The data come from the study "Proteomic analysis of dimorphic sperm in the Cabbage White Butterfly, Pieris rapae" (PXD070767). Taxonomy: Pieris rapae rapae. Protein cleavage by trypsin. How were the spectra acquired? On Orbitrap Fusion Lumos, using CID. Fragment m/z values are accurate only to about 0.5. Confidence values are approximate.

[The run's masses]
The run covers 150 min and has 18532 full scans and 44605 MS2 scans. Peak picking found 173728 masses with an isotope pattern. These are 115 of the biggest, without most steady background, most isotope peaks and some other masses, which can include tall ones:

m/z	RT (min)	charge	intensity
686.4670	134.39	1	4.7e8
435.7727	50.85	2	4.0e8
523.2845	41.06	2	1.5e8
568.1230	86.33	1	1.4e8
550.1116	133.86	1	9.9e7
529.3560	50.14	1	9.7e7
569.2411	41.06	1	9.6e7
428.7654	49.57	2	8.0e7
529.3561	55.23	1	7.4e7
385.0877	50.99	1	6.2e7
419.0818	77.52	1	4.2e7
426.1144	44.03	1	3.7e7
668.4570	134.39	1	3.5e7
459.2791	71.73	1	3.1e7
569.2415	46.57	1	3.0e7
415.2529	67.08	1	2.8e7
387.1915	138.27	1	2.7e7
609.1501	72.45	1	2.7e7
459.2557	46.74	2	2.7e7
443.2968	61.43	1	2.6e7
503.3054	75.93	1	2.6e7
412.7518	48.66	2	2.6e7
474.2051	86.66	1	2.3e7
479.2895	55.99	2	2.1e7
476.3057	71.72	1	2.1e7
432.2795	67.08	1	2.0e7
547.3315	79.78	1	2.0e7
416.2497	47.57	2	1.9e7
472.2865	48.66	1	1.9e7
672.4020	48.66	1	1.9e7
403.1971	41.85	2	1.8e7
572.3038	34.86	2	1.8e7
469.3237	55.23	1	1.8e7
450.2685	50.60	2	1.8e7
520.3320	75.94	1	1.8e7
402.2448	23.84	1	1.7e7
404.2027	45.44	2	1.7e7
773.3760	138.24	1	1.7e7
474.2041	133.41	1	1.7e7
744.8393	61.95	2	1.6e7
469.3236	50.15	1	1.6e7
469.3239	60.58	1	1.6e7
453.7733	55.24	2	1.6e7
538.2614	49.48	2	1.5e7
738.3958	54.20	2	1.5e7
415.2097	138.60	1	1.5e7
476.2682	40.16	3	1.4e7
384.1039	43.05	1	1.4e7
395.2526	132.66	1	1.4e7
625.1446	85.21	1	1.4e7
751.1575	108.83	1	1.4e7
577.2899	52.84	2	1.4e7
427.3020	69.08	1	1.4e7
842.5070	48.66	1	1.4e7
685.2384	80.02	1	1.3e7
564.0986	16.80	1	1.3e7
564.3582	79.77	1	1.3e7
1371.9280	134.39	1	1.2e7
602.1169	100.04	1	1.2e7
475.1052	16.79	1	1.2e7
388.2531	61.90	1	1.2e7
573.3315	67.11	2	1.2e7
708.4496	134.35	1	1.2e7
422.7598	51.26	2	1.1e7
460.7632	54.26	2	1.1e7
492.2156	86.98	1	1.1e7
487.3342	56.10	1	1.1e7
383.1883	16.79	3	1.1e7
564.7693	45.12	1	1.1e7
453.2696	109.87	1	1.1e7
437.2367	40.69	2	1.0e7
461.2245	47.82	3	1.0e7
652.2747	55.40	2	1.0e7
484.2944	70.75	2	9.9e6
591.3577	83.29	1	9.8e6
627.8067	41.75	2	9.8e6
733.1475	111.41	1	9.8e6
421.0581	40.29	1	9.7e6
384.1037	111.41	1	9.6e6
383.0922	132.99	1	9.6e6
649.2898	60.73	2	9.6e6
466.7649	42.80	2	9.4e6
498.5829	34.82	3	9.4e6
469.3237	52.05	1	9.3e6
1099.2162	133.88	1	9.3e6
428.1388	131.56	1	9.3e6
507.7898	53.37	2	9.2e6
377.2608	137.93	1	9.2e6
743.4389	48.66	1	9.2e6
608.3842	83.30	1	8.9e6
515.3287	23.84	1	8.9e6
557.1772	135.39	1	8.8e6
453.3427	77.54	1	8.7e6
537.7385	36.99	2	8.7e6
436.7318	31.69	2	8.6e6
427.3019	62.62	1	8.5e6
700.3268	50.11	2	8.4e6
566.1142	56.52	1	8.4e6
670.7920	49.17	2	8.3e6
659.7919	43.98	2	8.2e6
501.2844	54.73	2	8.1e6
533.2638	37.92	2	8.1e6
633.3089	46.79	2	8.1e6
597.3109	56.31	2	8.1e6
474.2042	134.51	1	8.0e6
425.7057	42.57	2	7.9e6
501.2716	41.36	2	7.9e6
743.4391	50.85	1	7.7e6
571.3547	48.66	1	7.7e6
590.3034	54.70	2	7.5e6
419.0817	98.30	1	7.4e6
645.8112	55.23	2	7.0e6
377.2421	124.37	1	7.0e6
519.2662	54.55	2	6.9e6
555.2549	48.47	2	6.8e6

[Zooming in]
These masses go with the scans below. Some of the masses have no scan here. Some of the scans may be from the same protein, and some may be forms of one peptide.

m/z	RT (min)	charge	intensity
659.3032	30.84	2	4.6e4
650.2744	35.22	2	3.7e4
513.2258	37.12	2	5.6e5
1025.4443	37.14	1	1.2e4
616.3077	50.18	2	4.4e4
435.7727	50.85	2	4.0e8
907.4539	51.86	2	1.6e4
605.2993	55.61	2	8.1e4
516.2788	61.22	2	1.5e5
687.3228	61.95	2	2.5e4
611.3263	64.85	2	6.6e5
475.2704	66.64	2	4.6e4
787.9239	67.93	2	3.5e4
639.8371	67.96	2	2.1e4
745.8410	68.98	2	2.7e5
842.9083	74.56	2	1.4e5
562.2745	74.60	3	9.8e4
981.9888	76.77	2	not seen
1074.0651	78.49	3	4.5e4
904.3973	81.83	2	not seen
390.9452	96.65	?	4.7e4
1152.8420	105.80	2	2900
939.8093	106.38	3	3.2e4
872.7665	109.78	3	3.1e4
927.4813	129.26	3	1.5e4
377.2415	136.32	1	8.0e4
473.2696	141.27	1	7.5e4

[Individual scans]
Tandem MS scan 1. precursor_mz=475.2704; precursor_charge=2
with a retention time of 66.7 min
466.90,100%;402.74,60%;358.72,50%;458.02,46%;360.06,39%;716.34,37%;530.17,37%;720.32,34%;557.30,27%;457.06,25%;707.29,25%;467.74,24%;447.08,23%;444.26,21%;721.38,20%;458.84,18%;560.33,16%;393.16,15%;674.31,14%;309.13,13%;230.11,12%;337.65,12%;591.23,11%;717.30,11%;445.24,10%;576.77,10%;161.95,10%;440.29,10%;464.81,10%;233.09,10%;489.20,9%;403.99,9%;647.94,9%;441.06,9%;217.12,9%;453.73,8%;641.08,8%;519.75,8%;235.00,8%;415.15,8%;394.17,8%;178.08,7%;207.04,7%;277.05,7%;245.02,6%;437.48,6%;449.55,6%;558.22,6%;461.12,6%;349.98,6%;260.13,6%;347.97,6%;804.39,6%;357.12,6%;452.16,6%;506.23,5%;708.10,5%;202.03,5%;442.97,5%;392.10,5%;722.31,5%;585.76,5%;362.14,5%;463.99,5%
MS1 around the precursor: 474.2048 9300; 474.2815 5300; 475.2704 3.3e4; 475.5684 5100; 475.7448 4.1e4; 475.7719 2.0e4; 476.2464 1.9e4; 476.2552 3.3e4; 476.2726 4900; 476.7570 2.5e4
Explained peaks: 260.13 is y2 | 444.26 is y4 | 557.30 is y5 | 720.32 is y6 | 230.11 is b2 | 393.16 is b3 | 506.23 is b4 | 489.20 is b4-17 | 202.03 is a2 | 558.22 is y5 isotope | 721.38 is y6 isotope
Proposed peptide: NDYIAILK (98%)

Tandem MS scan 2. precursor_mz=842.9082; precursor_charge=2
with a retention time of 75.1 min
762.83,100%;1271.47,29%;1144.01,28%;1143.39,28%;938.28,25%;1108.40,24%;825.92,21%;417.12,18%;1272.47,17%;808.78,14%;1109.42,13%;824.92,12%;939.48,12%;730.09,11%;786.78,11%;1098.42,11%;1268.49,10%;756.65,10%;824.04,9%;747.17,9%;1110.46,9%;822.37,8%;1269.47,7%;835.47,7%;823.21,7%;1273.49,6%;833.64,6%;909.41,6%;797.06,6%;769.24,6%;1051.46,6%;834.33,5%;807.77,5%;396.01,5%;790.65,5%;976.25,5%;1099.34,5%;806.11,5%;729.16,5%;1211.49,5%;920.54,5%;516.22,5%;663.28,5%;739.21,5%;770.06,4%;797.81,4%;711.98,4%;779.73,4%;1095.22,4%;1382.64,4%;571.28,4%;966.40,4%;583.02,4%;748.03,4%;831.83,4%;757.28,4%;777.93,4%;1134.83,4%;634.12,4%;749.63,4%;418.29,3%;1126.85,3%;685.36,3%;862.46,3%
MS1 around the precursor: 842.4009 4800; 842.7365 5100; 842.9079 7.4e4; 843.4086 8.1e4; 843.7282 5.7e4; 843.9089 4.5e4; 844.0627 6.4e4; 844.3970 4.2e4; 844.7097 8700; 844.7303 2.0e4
Explained peaks: 417.12 is y3 | 516.22 is y4 | 663.28 is y5 | 938.28 is y7 | 1051.46 is y8 | 1108.40 is y9 | 1271.47 is y10 | 786.78 is y13^2 | 634.12 is b6 | 747.17 is b7 | 862.46 is b8 | 1268.49 is b11 | 1382.64 is b12 | 418.29 is y3 isotope | 748.03 is b7 isotope | 1109.42 is y9 isotope | 1269.47 is b11 isotope | 1272.47 is y10 isotope
Proposed peptide: INSVYGIDC(cam)FVNQR (99%)

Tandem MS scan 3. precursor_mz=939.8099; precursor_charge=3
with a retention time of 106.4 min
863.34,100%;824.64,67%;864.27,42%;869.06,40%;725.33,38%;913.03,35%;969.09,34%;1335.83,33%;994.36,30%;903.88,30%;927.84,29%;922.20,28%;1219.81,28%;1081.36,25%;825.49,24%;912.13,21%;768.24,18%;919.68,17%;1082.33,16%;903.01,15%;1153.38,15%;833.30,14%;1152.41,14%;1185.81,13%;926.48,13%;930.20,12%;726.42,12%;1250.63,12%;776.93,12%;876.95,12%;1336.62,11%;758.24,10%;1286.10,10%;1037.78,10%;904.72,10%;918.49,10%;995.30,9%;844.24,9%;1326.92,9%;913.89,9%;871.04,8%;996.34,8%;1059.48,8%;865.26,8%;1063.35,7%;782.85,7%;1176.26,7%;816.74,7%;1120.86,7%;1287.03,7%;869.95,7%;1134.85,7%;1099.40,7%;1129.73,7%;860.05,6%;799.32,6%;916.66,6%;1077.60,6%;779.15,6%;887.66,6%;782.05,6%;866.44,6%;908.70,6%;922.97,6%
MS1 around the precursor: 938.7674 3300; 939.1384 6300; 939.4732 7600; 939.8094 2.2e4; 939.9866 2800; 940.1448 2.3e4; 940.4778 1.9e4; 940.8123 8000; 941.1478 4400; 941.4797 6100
Explained peaks: 863.34 is y7 | 994.36 is y8 | 1081.36 is y9 | 1152.41 is y10 | 725.33 is b7 | 776.93 is b15^2 | 833.30 is b16^2 | 869.06 is b17^2 | 1335.83 is b25^2 | 1063.35 is y9-18 | 918.49 is b9-17 | 824.64 is b16-18^2 | 860.05 is b17-18^2 | 969.09 is b19-18^2 | 864.27 is y7 isotope | 995.30 is y8 isotope | 1082.33 is y9 isotope
Proposed peptide: IPSSINIPLNTVSDTLASMPDDEFLK (60%)

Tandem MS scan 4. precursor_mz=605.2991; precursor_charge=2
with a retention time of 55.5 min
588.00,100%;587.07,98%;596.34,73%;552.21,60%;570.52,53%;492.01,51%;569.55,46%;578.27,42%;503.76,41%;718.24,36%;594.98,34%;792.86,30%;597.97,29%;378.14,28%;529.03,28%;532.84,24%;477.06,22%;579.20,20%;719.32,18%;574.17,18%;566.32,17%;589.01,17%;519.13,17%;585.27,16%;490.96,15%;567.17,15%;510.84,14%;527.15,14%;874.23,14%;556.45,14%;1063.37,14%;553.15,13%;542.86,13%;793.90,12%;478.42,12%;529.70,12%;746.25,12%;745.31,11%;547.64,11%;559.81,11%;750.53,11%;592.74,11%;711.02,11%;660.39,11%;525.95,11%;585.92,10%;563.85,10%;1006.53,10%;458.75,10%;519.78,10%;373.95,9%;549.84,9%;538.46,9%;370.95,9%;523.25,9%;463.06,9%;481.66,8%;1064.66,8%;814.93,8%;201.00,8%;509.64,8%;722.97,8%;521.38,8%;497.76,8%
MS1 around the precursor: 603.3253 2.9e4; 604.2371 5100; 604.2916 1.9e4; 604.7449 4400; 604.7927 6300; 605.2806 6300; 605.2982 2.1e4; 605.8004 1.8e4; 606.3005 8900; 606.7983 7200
Explained peaks: 378.14 is y3 | 477.06 is y4 | 718.24 is y6 | 874.23 is y8 | 519.13 is y9^2 | 492.01 is b5 | 1063.37 is b10 | 201.00 is y2-17 | 587.07 is b6-18 | 596.34 is p-18^2 | 719.32 is y6 isotope
Proposed peptide: GDYGVIQVC(cam)AK (95%)

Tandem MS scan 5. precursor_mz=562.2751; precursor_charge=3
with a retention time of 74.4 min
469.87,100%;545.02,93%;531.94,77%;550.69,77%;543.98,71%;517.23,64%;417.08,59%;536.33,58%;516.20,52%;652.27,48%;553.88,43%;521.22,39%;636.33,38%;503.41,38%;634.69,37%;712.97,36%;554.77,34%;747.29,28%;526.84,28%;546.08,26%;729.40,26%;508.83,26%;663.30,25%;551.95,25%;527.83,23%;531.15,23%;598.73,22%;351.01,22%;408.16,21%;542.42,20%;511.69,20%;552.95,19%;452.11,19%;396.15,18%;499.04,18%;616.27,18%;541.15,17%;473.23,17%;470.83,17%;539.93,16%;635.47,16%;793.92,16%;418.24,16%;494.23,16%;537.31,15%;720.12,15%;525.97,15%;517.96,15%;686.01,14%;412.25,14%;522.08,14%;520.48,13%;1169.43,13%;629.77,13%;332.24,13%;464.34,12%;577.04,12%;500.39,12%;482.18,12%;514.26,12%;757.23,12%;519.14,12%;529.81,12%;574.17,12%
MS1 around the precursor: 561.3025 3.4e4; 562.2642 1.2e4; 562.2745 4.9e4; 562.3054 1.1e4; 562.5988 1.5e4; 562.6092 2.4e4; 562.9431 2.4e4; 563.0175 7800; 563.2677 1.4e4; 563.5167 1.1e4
The same neutral mass as scan 2, at another charge. The peaks in common include that scan's b7, y3, y4 and y5.
Explained peaks: 417.08 is y3 | 516.20 is y4 | 663.30 is y5 | 332.24 is y5^2 | 412.25 is y6^2 | 469.87 is y7^2 | 636.33 is y10^2 | 686.01 is y11^2 | 729.40 is y12^2 | 747.29 is b7 | 511.69 is b9^2 | 1169.43 is b10 | 634.69 is b11^2 | 396.15 is b4-18 | 616.27 is b6-18 | 418.24 is y3 isotope
Proposed peptide: INSVYGIDC(cam)FVNQR (99%)

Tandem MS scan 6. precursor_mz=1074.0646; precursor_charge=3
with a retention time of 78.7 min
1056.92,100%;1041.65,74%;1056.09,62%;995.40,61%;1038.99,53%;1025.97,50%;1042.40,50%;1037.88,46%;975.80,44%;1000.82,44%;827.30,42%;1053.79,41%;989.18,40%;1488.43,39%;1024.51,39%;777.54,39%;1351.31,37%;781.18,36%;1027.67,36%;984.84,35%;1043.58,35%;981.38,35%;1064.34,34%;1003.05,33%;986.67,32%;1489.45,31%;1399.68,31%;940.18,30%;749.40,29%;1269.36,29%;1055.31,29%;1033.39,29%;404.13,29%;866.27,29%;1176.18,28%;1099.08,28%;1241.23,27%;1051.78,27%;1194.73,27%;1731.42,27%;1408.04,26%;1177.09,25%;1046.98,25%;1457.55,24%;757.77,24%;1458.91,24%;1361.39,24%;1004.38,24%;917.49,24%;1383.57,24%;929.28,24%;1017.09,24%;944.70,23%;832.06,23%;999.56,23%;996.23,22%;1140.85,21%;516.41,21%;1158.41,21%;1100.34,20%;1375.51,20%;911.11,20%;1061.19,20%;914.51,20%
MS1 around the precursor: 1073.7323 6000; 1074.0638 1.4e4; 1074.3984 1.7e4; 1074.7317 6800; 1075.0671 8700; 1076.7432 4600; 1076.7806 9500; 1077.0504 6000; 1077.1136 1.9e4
Explained peaks: 404.13 is y4 | 781.18 is y7 | 1269.36 is y12 | 1457.55 is y14 | 1731.42 is y17 | 986.67 is b10 | 1158.41 is b12 | 1375.51 is b14 | 1488.43 is b15 | 975.80 is b20^2 | 1004.38 is b21^2 | 1061.19 is b22^2 | 1140.85 is b23^2 | 995.40 is b21-18^2 | 1399.68 is b28-18^2 | 1489.45 is b15 isotope
Proposed peptide: GGVAGSYFSC(cam)GDGC(cam)IGGC(cam)TSGLC(cam)ASC(cam)C(cam)GPAC(cam)G as its M+1 isotope (90%)

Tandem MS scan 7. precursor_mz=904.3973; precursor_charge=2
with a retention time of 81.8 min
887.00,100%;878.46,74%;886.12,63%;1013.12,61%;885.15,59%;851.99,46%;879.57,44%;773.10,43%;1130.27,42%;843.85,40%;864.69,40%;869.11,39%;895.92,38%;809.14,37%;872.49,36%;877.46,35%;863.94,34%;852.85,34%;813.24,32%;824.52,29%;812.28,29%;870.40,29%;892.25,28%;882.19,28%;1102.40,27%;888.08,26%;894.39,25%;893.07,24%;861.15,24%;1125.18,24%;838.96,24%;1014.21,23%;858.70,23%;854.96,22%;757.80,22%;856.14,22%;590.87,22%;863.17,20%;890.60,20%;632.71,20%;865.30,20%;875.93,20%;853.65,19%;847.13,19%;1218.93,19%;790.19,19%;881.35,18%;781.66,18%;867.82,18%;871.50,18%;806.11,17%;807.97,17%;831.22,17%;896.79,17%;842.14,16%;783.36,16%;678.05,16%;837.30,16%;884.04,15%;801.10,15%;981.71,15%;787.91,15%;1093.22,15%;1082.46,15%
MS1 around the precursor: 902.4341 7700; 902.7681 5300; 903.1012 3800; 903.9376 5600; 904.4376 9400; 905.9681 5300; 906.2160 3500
Explained peaks: no assignments
Proposed peptide: unidentified

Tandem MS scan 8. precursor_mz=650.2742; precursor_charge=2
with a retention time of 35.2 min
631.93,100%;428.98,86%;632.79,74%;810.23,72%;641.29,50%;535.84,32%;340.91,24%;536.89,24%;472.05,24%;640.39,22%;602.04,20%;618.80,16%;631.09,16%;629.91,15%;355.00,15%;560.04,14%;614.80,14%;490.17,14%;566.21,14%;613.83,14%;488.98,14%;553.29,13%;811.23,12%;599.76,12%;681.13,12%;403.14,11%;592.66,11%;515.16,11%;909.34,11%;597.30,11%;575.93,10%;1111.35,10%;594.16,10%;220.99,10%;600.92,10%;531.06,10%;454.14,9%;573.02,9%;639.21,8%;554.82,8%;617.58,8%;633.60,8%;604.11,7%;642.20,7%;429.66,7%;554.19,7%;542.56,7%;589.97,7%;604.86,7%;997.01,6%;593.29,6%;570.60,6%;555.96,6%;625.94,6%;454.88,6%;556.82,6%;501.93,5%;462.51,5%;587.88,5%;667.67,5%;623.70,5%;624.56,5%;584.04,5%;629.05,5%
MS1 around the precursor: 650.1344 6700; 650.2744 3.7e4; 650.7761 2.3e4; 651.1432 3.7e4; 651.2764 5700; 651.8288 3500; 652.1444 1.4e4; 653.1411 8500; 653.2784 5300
Explained peaks: 403.14 is y4 | 566.21 is y5 | 681.13 is y6 | 810.23 is y7 | 909.34 is y8 | 1111.35 is y10 | 599.76 is y11^2 | 490.17 is b5 | 472.05 is b5-18 | 641.29 is p-18^2 | 811.23 is y7 isotope
Proposed peptide: TSDSVEDYNGGR (99%)

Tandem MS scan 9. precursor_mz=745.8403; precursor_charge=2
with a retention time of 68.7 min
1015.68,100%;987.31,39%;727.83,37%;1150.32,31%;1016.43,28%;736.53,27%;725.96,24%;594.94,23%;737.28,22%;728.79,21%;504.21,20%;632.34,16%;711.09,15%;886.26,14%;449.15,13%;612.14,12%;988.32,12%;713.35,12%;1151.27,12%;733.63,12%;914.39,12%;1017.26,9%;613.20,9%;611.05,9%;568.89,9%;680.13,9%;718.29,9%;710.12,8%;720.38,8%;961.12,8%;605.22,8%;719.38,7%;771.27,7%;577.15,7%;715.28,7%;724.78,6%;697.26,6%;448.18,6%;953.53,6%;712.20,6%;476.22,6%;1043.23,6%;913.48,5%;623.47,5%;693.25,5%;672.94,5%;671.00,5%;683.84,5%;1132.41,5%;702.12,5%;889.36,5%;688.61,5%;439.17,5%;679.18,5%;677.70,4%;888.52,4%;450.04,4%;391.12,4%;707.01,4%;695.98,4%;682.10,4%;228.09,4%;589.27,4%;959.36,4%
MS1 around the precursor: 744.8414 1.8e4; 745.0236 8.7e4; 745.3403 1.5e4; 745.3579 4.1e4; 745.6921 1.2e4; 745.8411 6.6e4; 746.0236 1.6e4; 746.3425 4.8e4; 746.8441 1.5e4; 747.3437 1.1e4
Explained peaks: 448.18 is y3 | 771.27 is y5 | 886.26 is y6 | 987.31 is y7 | 1150.32 is y8 | 632.34 is y9^2 | 228.09 is b3 | 504.21 is b5 | 605.22 is b6 | 720.38 is b7 | 1043.23 is b9 | 1132.41 is y8-18 | 476.22 is a5 | 988.32 is y7 isotope | 1151.27 is y8 isotope
Proposed peptide: GGILYTDC(cam)YC(cam)LR (99%)

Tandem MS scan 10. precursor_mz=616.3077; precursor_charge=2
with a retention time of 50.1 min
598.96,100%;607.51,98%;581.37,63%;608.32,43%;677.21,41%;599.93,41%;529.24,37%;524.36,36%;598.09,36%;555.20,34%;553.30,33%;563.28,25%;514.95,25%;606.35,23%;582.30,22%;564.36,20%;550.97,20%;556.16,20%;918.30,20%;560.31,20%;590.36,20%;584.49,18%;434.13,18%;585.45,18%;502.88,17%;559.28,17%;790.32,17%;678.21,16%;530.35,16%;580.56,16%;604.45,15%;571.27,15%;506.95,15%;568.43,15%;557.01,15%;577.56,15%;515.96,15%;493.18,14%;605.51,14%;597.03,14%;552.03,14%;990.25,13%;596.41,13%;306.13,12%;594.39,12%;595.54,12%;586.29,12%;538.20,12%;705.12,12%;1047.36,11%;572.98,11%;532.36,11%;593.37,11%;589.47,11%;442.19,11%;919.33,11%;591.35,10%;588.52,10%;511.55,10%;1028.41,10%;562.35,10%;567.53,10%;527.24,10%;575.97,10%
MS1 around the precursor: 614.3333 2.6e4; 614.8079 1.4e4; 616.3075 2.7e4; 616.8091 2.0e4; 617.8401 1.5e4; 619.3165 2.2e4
Explained peaks: 306.13 is y2 | 434.13 is y3 | 563.28 is y4 | 677.21 is y5 | 790.32 is y6 | 918.30 is y7 | 1047.36 is y8 | 524.36 is y8^2 | 442.19 is b4 | 555.20 is b5 | 538.20 is b5-17 | 607.51 is p-18^2 | 678.21 is y5 isotope | 919.33 is y7 isotope
Proposed peptide: ALEQLNEQMR (99%)

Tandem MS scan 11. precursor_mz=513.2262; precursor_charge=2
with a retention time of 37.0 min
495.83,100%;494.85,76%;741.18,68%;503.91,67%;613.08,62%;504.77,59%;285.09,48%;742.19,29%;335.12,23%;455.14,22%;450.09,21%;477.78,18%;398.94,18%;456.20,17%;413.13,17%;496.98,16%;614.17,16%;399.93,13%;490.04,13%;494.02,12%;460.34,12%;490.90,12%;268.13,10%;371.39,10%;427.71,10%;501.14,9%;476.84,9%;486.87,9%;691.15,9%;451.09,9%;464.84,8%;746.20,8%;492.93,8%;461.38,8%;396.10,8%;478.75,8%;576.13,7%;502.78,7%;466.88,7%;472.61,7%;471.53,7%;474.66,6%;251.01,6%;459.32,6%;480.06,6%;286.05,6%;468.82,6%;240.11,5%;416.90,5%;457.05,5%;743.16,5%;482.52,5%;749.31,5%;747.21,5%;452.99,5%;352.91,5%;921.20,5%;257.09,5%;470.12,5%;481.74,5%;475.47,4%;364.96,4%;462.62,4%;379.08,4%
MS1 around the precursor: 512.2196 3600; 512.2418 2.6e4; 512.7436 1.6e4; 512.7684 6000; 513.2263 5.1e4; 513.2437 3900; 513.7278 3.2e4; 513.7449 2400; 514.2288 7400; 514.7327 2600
Explained peaks: 335.12 is y2 | 450.09 is y3 | 613.08 is y4 | 741.18 is y5 | 427.71 is y6^2 | 285.09 is b3 | 413.13 is b4 | 576.13 is b5 | 691.15 is b6 | 268.13 is b3-17 | 396.10 is b4-17 | 257.09 is a3 | 503.91 is p-18^2 | 451.09 is y3 isotope | 614.17 is y4 isotope | 742.19 is y5 isotope
Proposed peptide: NGLQYDC(cam)R (99%)

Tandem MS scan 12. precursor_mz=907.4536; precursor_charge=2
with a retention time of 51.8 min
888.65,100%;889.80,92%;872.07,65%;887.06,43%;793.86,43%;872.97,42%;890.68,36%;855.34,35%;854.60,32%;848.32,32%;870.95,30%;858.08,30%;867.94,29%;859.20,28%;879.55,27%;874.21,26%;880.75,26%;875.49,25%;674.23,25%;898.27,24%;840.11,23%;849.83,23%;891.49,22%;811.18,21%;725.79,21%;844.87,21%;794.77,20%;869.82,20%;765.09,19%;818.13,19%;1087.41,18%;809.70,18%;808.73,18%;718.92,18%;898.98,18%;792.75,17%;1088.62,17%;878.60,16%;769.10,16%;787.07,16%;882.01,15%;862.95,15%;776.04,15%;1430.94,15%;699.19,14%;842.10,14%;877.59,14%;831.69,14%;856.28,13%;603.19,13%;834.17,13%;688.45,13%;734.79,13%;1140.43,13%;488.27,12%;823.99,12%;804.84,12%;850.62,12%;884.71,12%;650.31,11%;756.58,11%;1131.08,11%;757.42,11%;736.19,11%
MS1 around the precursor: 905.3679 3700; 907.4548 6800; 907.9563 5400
Explained peaks: 488.27 is y5 | 603.19 is y6 | 674.23 is y7 | 1087.41 is y11 | 793.86 is y16^2 | 1140.43 is b11
Proposed peptide: LNGVNTQGENIADNGGIK (90%)

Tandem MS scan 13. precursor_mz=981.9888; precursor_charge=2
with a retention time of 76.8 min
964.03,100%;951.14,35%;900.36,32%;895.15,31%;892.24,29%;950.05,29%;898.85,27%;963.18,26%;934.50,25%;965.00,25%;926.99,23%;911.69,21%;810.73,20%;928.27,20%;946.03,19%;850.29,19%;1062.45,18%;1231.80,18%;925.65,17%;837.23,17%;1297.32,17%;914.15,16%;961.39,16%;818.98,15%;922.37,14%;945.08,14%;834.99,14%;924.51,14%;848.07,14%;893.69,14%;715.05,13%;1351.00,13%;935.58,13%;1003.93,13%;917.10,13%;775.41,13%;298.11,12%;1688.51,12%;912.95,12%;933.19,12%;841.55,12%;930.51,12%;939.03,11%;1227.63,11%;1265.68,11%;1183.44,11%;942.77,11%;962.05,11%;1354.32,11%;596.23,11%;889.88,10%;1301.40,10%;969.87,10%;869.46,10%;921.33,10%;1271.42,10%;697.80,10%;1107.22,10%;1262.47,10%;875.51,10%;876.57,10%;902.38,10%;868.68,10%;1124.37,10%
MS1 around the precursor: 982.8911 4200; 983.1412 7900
Explained peaks: 934.50 is y8 | 1062.45 is y9 | 1262.47 is y11 | 925.65 is y16^2 | 935.58 is y8 isotope
Proposed peptide: LQDC(cam)LASLQSNALTIC(cam)R (90%)

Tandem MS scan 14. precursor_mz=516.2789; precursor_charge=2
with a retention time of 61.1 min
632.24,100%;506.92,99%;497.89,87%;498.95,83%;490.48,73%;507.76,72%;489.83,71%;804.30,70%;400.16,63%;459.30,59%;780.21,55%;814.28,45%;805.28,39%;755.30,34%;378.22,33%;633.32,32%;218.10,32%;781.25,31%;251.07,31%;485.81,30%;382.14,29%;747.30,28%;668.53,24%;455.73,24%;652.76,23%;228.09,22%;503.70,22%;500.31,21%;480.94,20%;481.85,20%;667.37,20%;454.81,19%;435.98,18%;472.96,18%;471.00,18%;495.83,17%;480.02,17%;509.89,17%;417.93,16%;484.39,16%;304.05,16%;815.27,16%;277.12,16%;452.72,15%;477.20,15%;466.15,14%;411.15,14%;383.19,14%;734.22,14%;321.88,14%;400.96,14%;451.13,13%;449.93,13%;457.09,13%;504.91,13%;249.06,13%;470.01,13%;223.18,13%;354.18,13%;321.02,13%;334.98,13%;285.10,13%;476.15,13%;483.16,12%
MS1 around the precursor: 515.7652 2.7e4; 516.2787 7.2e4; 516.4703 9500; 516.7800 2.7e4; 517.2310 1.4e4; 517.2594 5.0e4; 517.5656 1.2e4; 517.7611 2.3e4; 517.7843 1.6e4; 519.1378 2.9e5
Explained peaks: 218.10 is y2 | 632.24 is y6 | 747.30 is y7 | 804.30 is y8 | 459.30 is y9^2 | 228.09 is b3 | 285.10 is b4 | 400.16 is b5 | 814.28 is b9 | 382.14 is b5-18 | 506.92 is p-18^2 | 400.96 is b5 isotope | 633.32 is y6 isotope | 805.28 is y8 isotope | 815.27 is b9 isotope
Proposed peptide: GGLGDPVAFAK (99%)

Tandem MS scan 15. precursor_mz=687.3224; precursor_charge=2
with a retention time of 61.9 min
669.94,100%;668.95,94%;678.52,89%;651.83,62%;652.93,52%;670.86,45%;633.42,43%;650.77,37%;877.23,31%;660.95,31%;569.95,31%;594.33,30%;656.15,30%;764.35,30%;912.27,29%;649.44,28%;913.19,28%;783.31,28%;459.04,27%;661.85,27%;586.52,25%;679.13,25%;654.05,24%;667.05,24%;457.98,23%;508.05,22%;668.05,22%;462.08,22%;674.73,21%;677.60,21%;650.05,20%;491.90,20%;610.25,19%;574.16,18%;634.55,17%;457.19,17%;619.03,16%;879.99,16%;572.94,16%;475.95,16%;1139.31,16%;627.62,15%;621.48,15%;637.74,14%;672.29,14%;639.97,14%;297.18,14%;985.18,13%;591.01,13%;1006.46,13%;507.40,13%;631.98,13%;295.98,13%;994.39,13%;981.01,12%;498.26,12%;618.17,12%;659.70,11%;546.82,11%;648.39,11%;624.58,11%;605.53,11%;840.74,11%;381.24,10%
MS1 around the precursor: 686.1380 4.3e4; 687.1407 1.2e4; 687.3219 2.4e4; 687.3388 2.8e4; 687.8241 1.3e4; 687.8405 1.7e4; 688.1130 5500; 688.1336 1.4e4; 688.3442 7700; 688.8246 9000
Explained peaks: 381.24 is y3 | 783.31 is y6 | 912.27 is y7 | 651.83 is y10^2 | 462.08 is b4 | 574.16 is b5-17 | 678.52 is p-18^2
Proposed peptide: AYNLEC(cam)EIYAK (95%)

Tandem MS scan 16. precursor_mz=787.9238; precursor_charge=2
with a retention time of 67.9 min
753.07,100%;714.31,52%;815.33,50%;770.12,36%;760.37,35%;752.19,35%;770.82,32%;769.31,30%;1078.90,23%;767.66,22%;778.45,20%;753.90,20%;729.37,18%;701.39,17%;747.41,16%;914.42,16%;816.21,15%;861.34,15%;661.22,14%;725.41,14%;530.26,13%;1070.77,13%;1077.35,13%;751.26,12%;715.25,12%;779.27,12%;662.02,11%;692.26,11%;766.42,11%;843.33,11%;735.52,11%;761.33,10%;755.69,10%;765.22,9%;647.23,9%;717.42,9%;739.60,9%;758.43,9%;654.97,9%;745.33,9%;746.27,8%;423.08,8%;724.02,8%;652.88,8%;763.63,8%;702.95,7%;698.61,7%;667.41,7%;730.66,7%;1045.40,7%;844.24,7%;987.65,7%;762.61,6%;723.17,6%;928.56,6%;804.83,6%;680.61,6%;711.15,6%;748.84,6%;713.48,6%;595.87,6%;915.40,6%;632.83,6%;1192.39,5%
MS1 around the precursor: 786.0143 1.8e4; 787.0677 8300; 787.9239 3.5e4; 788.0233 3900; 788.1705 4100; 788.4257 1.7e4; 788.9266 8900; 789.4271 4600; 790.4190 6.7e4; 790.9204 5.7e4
Explained peaks: 530.26 is y5 | 714.31 is y7 | 815.33 is y8 | 914.42 is y9 | 1077.35 is y10 | 1192.39 is y11 | 702.95 is y13^2 | 661.22 is b6 | 760.37 is b7 | 861.34 is b8 | 1045.40 is b10 | 843.33 is b8-18 | 715.25 is y7 isotope | 761.33 is b7 isotope | 816.21 is y8 isotope | 844.24 is b8-18 isotope | 915.40 is y9 isotope
Proposed peptide: VAVLDYVTPSPQGTK (99%)

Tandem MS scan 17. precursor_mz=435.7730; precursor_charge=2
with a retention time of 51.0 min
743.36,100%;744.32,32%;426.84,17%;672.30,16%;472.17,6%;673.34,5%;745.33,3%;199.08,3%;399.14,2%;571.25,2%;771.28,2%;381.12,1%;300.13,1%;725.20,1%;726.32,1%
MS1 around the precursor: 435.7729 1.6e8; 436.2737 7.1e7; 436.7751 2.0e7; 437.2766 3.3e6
Explained peaks: 472.17 is y4 | 300.13 is b3 | 399.14 is b4 | 381.12 is b4-18 | 426.84 is p-18^2
Proposed peptide: IVSVSIPR (60%)

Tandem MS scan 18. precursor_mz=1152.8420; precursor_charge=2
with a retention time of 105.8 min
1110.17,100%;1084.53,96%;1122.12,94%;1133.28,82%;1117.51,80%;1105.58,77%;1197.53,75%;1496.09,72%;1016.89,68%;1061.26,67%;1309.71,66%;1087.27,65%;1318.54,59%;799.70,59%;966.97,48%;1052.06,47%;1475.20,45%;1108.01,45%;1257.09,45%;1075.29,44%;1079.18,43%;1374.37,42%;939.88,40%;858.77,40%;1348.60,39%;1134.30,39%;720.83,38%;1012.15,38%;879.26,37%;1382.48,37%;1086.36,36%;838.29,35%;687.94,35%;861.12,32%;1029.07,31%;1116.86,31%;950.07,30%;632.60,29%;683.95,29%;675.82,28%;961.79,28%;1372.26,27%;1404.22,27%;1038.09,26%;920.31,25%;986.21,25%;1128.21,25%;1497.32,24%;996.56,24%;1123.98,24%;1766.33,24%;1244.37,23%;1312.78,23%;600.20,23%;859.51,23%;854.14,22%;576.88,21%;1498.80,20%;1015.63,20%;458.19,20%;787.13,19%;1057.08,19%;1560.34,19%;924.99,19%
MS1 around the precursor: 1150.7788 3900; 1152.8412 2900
Explained peaks: no assignments
Proposed peptide: no peptide assigned

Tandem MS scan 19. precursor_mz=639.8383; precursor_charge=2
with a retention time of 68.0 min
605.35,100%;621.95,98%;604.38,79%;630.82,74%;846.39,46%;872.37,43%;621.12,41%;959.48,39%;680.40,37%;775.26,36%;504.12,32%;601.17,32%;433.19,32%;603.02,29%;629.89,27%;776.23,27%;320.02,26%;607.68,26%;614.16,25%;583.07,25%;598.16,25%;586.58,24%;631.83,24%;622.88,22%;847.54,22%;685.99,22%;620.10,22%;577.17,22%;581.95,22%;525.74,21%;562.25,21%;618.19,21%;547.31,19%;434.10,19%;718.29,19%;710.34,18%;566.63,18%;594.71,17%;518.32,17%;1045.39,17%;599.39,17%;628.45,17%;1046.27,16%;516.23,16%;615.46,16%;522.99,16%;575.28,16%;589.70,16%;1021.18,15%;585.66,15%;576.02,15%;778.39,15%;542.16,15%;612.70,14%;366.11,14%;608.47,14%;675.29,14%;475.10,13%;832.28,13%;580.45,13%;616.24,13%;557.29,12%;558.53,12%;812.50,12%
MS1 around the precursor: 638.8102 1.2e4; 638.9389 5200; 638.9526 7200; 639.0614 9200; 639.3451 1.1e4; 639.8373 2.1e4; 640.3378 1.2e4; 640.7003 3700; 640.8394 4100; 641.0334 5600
Explained peaks: 475.10 is y5 | 562.25 is y6 | 718.29 is y8 | 775.26 is y9 | 846.39 is y10 | 959.48 is y11 | 320.02 is b2 | 433.19 is b3 | 504.12 is b4 | 618.19 is b6 | 1045.39 is b11 | 630.82 is p-18^2 | 847.54 is y10 isotope
Proposed peptide: (cam)-DFIAGGVSAAVSK (60%)

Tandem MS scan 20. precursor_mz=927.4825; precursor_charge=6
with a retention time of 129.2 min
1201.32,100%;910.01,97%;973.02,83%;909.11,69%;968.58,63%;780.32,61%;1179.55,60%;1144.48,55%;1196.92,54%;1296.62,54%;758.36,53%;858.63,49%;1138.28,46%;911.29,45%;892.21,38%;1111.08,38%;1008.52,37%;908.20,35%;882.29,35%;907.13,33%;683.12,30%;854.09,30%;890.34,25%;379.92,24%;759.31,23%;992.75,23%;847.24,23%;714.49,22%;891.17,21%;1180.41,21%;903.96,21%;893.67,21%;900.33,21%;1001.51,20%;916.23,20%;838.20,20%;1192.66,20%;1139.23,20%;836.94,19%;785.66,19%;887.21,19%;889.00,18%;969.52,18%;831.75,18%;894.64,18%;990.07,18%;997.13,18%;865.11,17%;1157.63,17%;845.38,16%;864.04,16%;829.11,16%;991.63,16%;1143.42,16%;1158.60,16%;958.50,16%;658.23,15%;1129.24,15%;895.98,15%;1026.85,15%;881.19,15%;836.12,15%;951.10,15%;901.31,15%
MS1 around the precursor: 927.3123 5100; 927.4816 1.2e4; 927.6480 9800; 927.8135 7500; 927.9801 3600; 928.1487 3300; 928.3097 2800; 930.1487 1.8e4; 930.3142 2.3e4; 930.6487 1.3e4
Explained peaks: no assignments
Proposed peptide: no peptide assigned

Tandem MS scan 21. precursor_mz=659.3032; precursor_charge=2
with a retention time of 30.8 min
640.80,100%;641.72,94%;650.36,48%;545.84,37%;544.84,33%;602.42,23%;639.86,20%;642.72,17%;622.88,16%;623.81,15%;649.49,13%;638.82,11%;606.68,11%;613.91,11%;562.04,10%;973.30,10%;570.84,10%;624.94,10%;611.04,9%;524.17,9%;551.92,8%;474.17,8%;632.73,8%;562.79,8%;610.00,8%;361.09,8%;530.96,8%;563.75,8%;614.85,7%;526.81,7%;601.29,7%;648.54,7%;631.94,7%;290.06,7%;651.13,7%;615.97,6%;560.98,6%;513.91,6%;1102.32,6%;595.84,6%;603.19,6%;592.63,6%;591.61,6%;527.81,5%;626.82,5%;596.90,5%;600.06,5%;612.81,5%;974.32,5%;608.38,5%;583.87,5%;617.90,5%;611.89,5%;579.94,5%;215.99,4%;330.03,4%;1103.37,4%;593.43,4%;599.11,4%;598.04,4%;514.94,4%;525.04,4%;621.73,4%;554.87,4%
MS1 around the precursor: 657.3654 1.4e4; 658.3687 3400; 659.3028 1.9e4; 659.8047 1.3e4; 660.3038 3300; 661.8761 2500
Explained peaks: 290.06 is y2 | 361.09 is y3 | 474.17 is y4 | 973.30 is y8 | 1102.32 is y9 | 551.92 is y9^2 | 215.99 is b2 | 602.42 is y5 or y10^2 | 650.36 is p-18^2 | 974.32 is y8 isotope | 1103.37 is y9 isotope
Proposed peptide: NTEDQQQLADR (90%)

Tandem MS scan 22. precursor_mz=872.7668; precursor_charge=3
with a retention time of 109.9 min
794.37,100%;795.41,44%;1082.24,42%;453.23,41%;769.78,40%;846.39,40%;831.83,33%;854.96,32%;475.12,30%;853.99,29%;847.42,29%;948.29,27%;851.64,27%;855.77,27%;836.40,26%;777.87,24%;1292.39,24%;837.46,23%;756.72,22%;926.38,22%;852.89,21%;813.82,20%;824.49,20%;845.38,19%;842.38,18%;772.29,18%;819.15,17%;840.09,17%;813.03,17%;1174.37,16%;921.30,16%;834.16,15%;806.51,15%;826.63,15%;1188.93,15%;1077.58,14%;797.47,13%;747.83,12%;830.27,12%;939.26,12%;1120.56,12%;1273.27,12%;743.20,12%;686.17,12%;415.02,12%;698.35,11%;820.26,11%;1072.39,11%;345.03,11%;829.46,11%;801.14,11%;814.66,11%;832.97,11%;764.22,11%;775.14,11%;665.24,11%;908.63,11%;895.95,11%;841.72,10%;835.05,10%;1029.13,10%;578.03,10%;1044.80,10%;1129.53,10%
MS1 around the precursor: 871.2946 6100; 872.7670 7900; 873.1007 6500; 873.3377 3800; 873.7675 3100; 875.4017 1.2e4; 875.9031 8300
Explained peaks: 794.37 is y8 | 1129.53 is y11 | 686.17 is y13^2 | 769.78 is y15^2 | 415.02 is b3 | 801.14 is b7 | 948.29 is b8 | 1077.58 is b9 | 1174.37 is b10 | 772.29 is b14^2 | 846.39 is b15^2 | 795.41 is y8 isotope
Proposed peptide: NWNPMTGFEPALQGFMPAPVAALR as its M+1 isotope (80%)

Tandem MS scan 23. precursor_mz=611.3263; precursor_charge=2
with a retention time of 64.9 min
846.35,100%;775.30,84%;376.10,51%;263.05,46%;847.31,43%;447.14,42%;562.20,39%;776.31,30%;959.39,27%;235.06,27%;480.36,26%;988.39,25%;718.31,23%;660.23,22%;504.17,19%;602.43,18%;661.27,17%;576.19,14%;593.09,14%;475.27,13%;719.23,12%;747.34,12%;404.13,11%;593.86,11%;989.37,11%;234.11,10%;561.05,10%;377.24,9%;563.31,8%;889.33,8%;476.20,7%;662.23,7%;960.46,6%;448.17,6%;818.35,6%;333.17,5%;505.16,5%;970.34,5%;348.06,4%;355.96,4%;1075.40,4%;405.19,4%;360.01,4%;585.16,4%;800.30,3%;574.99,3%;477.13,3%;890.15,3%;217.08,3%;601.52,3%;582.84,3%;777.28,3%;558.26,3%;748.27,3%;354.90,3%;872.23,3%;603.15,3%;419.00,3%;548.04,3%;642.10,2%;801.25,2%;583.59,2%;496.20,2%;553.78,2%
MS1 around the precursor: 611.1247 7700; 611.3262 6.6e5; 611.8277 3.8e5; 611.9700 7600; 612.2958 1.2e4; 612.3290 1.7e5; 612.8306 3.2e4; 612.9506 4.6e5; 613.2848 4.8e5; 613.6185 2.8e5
Explained peaks: 234.11 is y2 | 333.17 is y3 | 404.13 is y4 | 475.27 is y5 | 562.20 is y6 | 661.27 is y7 | 718.31 is y8 | 775.30 is y9 | 846.35 is y10 | 959.39 is y11 | 480.36 is y11^2 | 553.78 is y12^2 | 263.05 is b2 | 376.10 is b3 | 447.14 is b4 | 504.17 is b5 | 561.05 is b6 | 660.23 is b7 | 747.34 is b8 | 818.35 is b9 | 889.33 is b10 | 988.39 is b11 | 1075.40 is b12 | 217.08 is y2-17 | 800.30 is b9-18 | 970.34 is b11-18 | 235.06 is a2 | 348.06 is a3 | 602.43 is p-18^2 | 377.24 is b3 isotope | 405.19 is y4 isotope | 448.17 is b4 isotope | 505.16 is b5 isotope | 563.31 is y6 isotope | 662.23 is y7 isotope | 719.23 is y8 isotope | 748.27 is b8 isotope | 776.31 is y9 isotope | 847.31 is y10 isotope | 890.15 is b10 isotope | 989.37 is b11 isotope
Proposed peptide: DFIAGGVSAAVSK (99%)

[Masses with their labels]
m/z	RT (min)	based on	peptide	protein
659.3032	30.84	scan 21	NTEDQQQLADR	Tektin (A0A9P0T1N6)
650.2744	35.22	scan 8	TSDSVEDYNGGR	protein disulfide-isomerase (A0A9P0X261)
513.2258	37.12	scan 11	NGLQYDC(cam)R	Uncharacterized protein (A0A821NUR2)
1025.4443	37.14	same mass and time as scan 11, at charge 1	NGLQYDC(cam)R	Uncharacterized protein (A0A821NUR2)
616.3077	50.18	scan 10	ALEQLNEQMR	Tektin (A0A9P0T1N6)
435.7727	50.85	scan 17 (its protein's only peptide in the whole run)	IVSVSIPR (uncertain)	Serpin domain-containing protein (A0A9P0TP80), if the peptide is right (rests on one peptide)
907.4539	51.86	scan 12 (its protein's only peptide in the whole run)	LNGVNTQGENIADNGGIK	Neprilysin-2 (A0A9P0TTW8) (rests on one peptide)
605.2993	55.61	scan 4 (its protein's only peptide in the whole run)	GDYGVIQVC(cam)AK	a variant or close relative of Sugar phosphate phosphatase (A0A9P0XEX0) (rests on one peptide)
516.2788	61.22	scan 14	GGLGDPVAFAK	ADP/ATP translocase (A0A9P0TW21)
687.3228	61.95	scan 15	AYNLEC(cam)EIYAK	Cystathionine beta-synthase-like protein (A0A220K8K7)
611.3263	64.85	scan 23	DFIAGGVSAAVSK	ADP/ATP translocase (A0A9P0TW21)
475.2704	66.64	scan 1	NDYIAILK	protein disulfide-isomerase (A0A9P0X261)
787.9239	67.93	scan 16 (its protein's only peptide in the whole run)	VAVLDYVTPSPQGTK	thioredoxin-disulfide reductase (NADPH) (A0A9P0WY97) (rests on one peptide)
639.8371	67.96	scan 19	(cam)-DFIAGGVSAAVSK (uncertain)	ADP/ATP translocase (A0A9P0TW21), if the peptide is right
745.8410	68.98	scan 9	GGILYTDC(cam)YC(cam)LR	Uncharacterized protein (A0A821NUR2)
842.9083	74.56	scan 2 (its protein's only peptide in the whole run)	INSVYGIDC(cam)FVNQR	Metalloendopeptidase (A0A821WAM8) (rests on one peptide)
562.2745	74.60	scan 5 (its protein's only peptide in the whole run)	INSVYGIDC(cam)FVNQR	Metalloendopeptidase (A0A821WAM8) (rests on one peptide)
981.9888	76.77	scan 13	LQDC(cam)LASLQSNALTIC(cam)R	Tektin (A0A9P0T1N6)
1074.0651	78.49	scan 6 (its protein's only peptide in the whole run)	GGVAGSYFSC(cam)GDGC(cam)IGGC(cam)TSGLC(cam)ASC(cam)C(cam)GPAC(cam)G as its M+1 isotope	Uncharacterized protein (A0A9P0TPR1) (rests on one peptide)
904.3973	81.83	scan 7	unlabelled	-
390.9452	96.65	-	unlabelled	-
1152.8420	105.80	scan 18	unlabelled	-
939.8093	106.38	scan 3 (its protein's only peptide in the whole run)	IPSSINIPLNTVSDTLASMPDDEFLK (uncertain)	Rhodanese domain-containing protein (A0A9P0TNW9), if the peptide is right (rests on one peptide)
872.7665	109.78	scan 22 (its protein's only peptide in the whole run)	NWNPMTGFEPALQGFMPAPVAALR as its M+1 isotope (uncertain)	Sugar phosphate phosphatase (A0A9P0XEX0), if the peptide is right (rests on one peptide)
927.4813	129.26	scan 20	unlabelled	-
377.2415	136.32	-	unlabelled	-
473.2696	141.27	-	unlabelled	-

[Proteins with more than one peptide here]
- Scans 1 and 8: 2 peptides of protein disulfide-isomerase (PIBRA_LOCUS1681, A0A9P0X261, Pieris brassicae). These scans cover residues 233-244 and 301-308 of its 424 residues.
- Scans 9 and 11: 2 peptides of Uncharacterized protein (PMACD_LOCUS2905, A0A821NUR2, Pieris macdunnoughi). These scans cover residues 19-30 and 32-39 of its 87 residues.
- Scans 10, 13 and 21: 3 peptides of Tektin (PIBRA_LOCUS2649, A0A9P0T1N6, Pieris brassicae). These scans cover residues 51-61, 123-139 and 179-188 of its 428 residues.
- Scans 14 and 23: 2 peptides of ADP/ATP translocase (PIBRA_LOCUS10692, A0A9P0TW21, Pieris brassicae). These scans cover residues 5-28 of its 303 residues. Scan 19 may belong here too.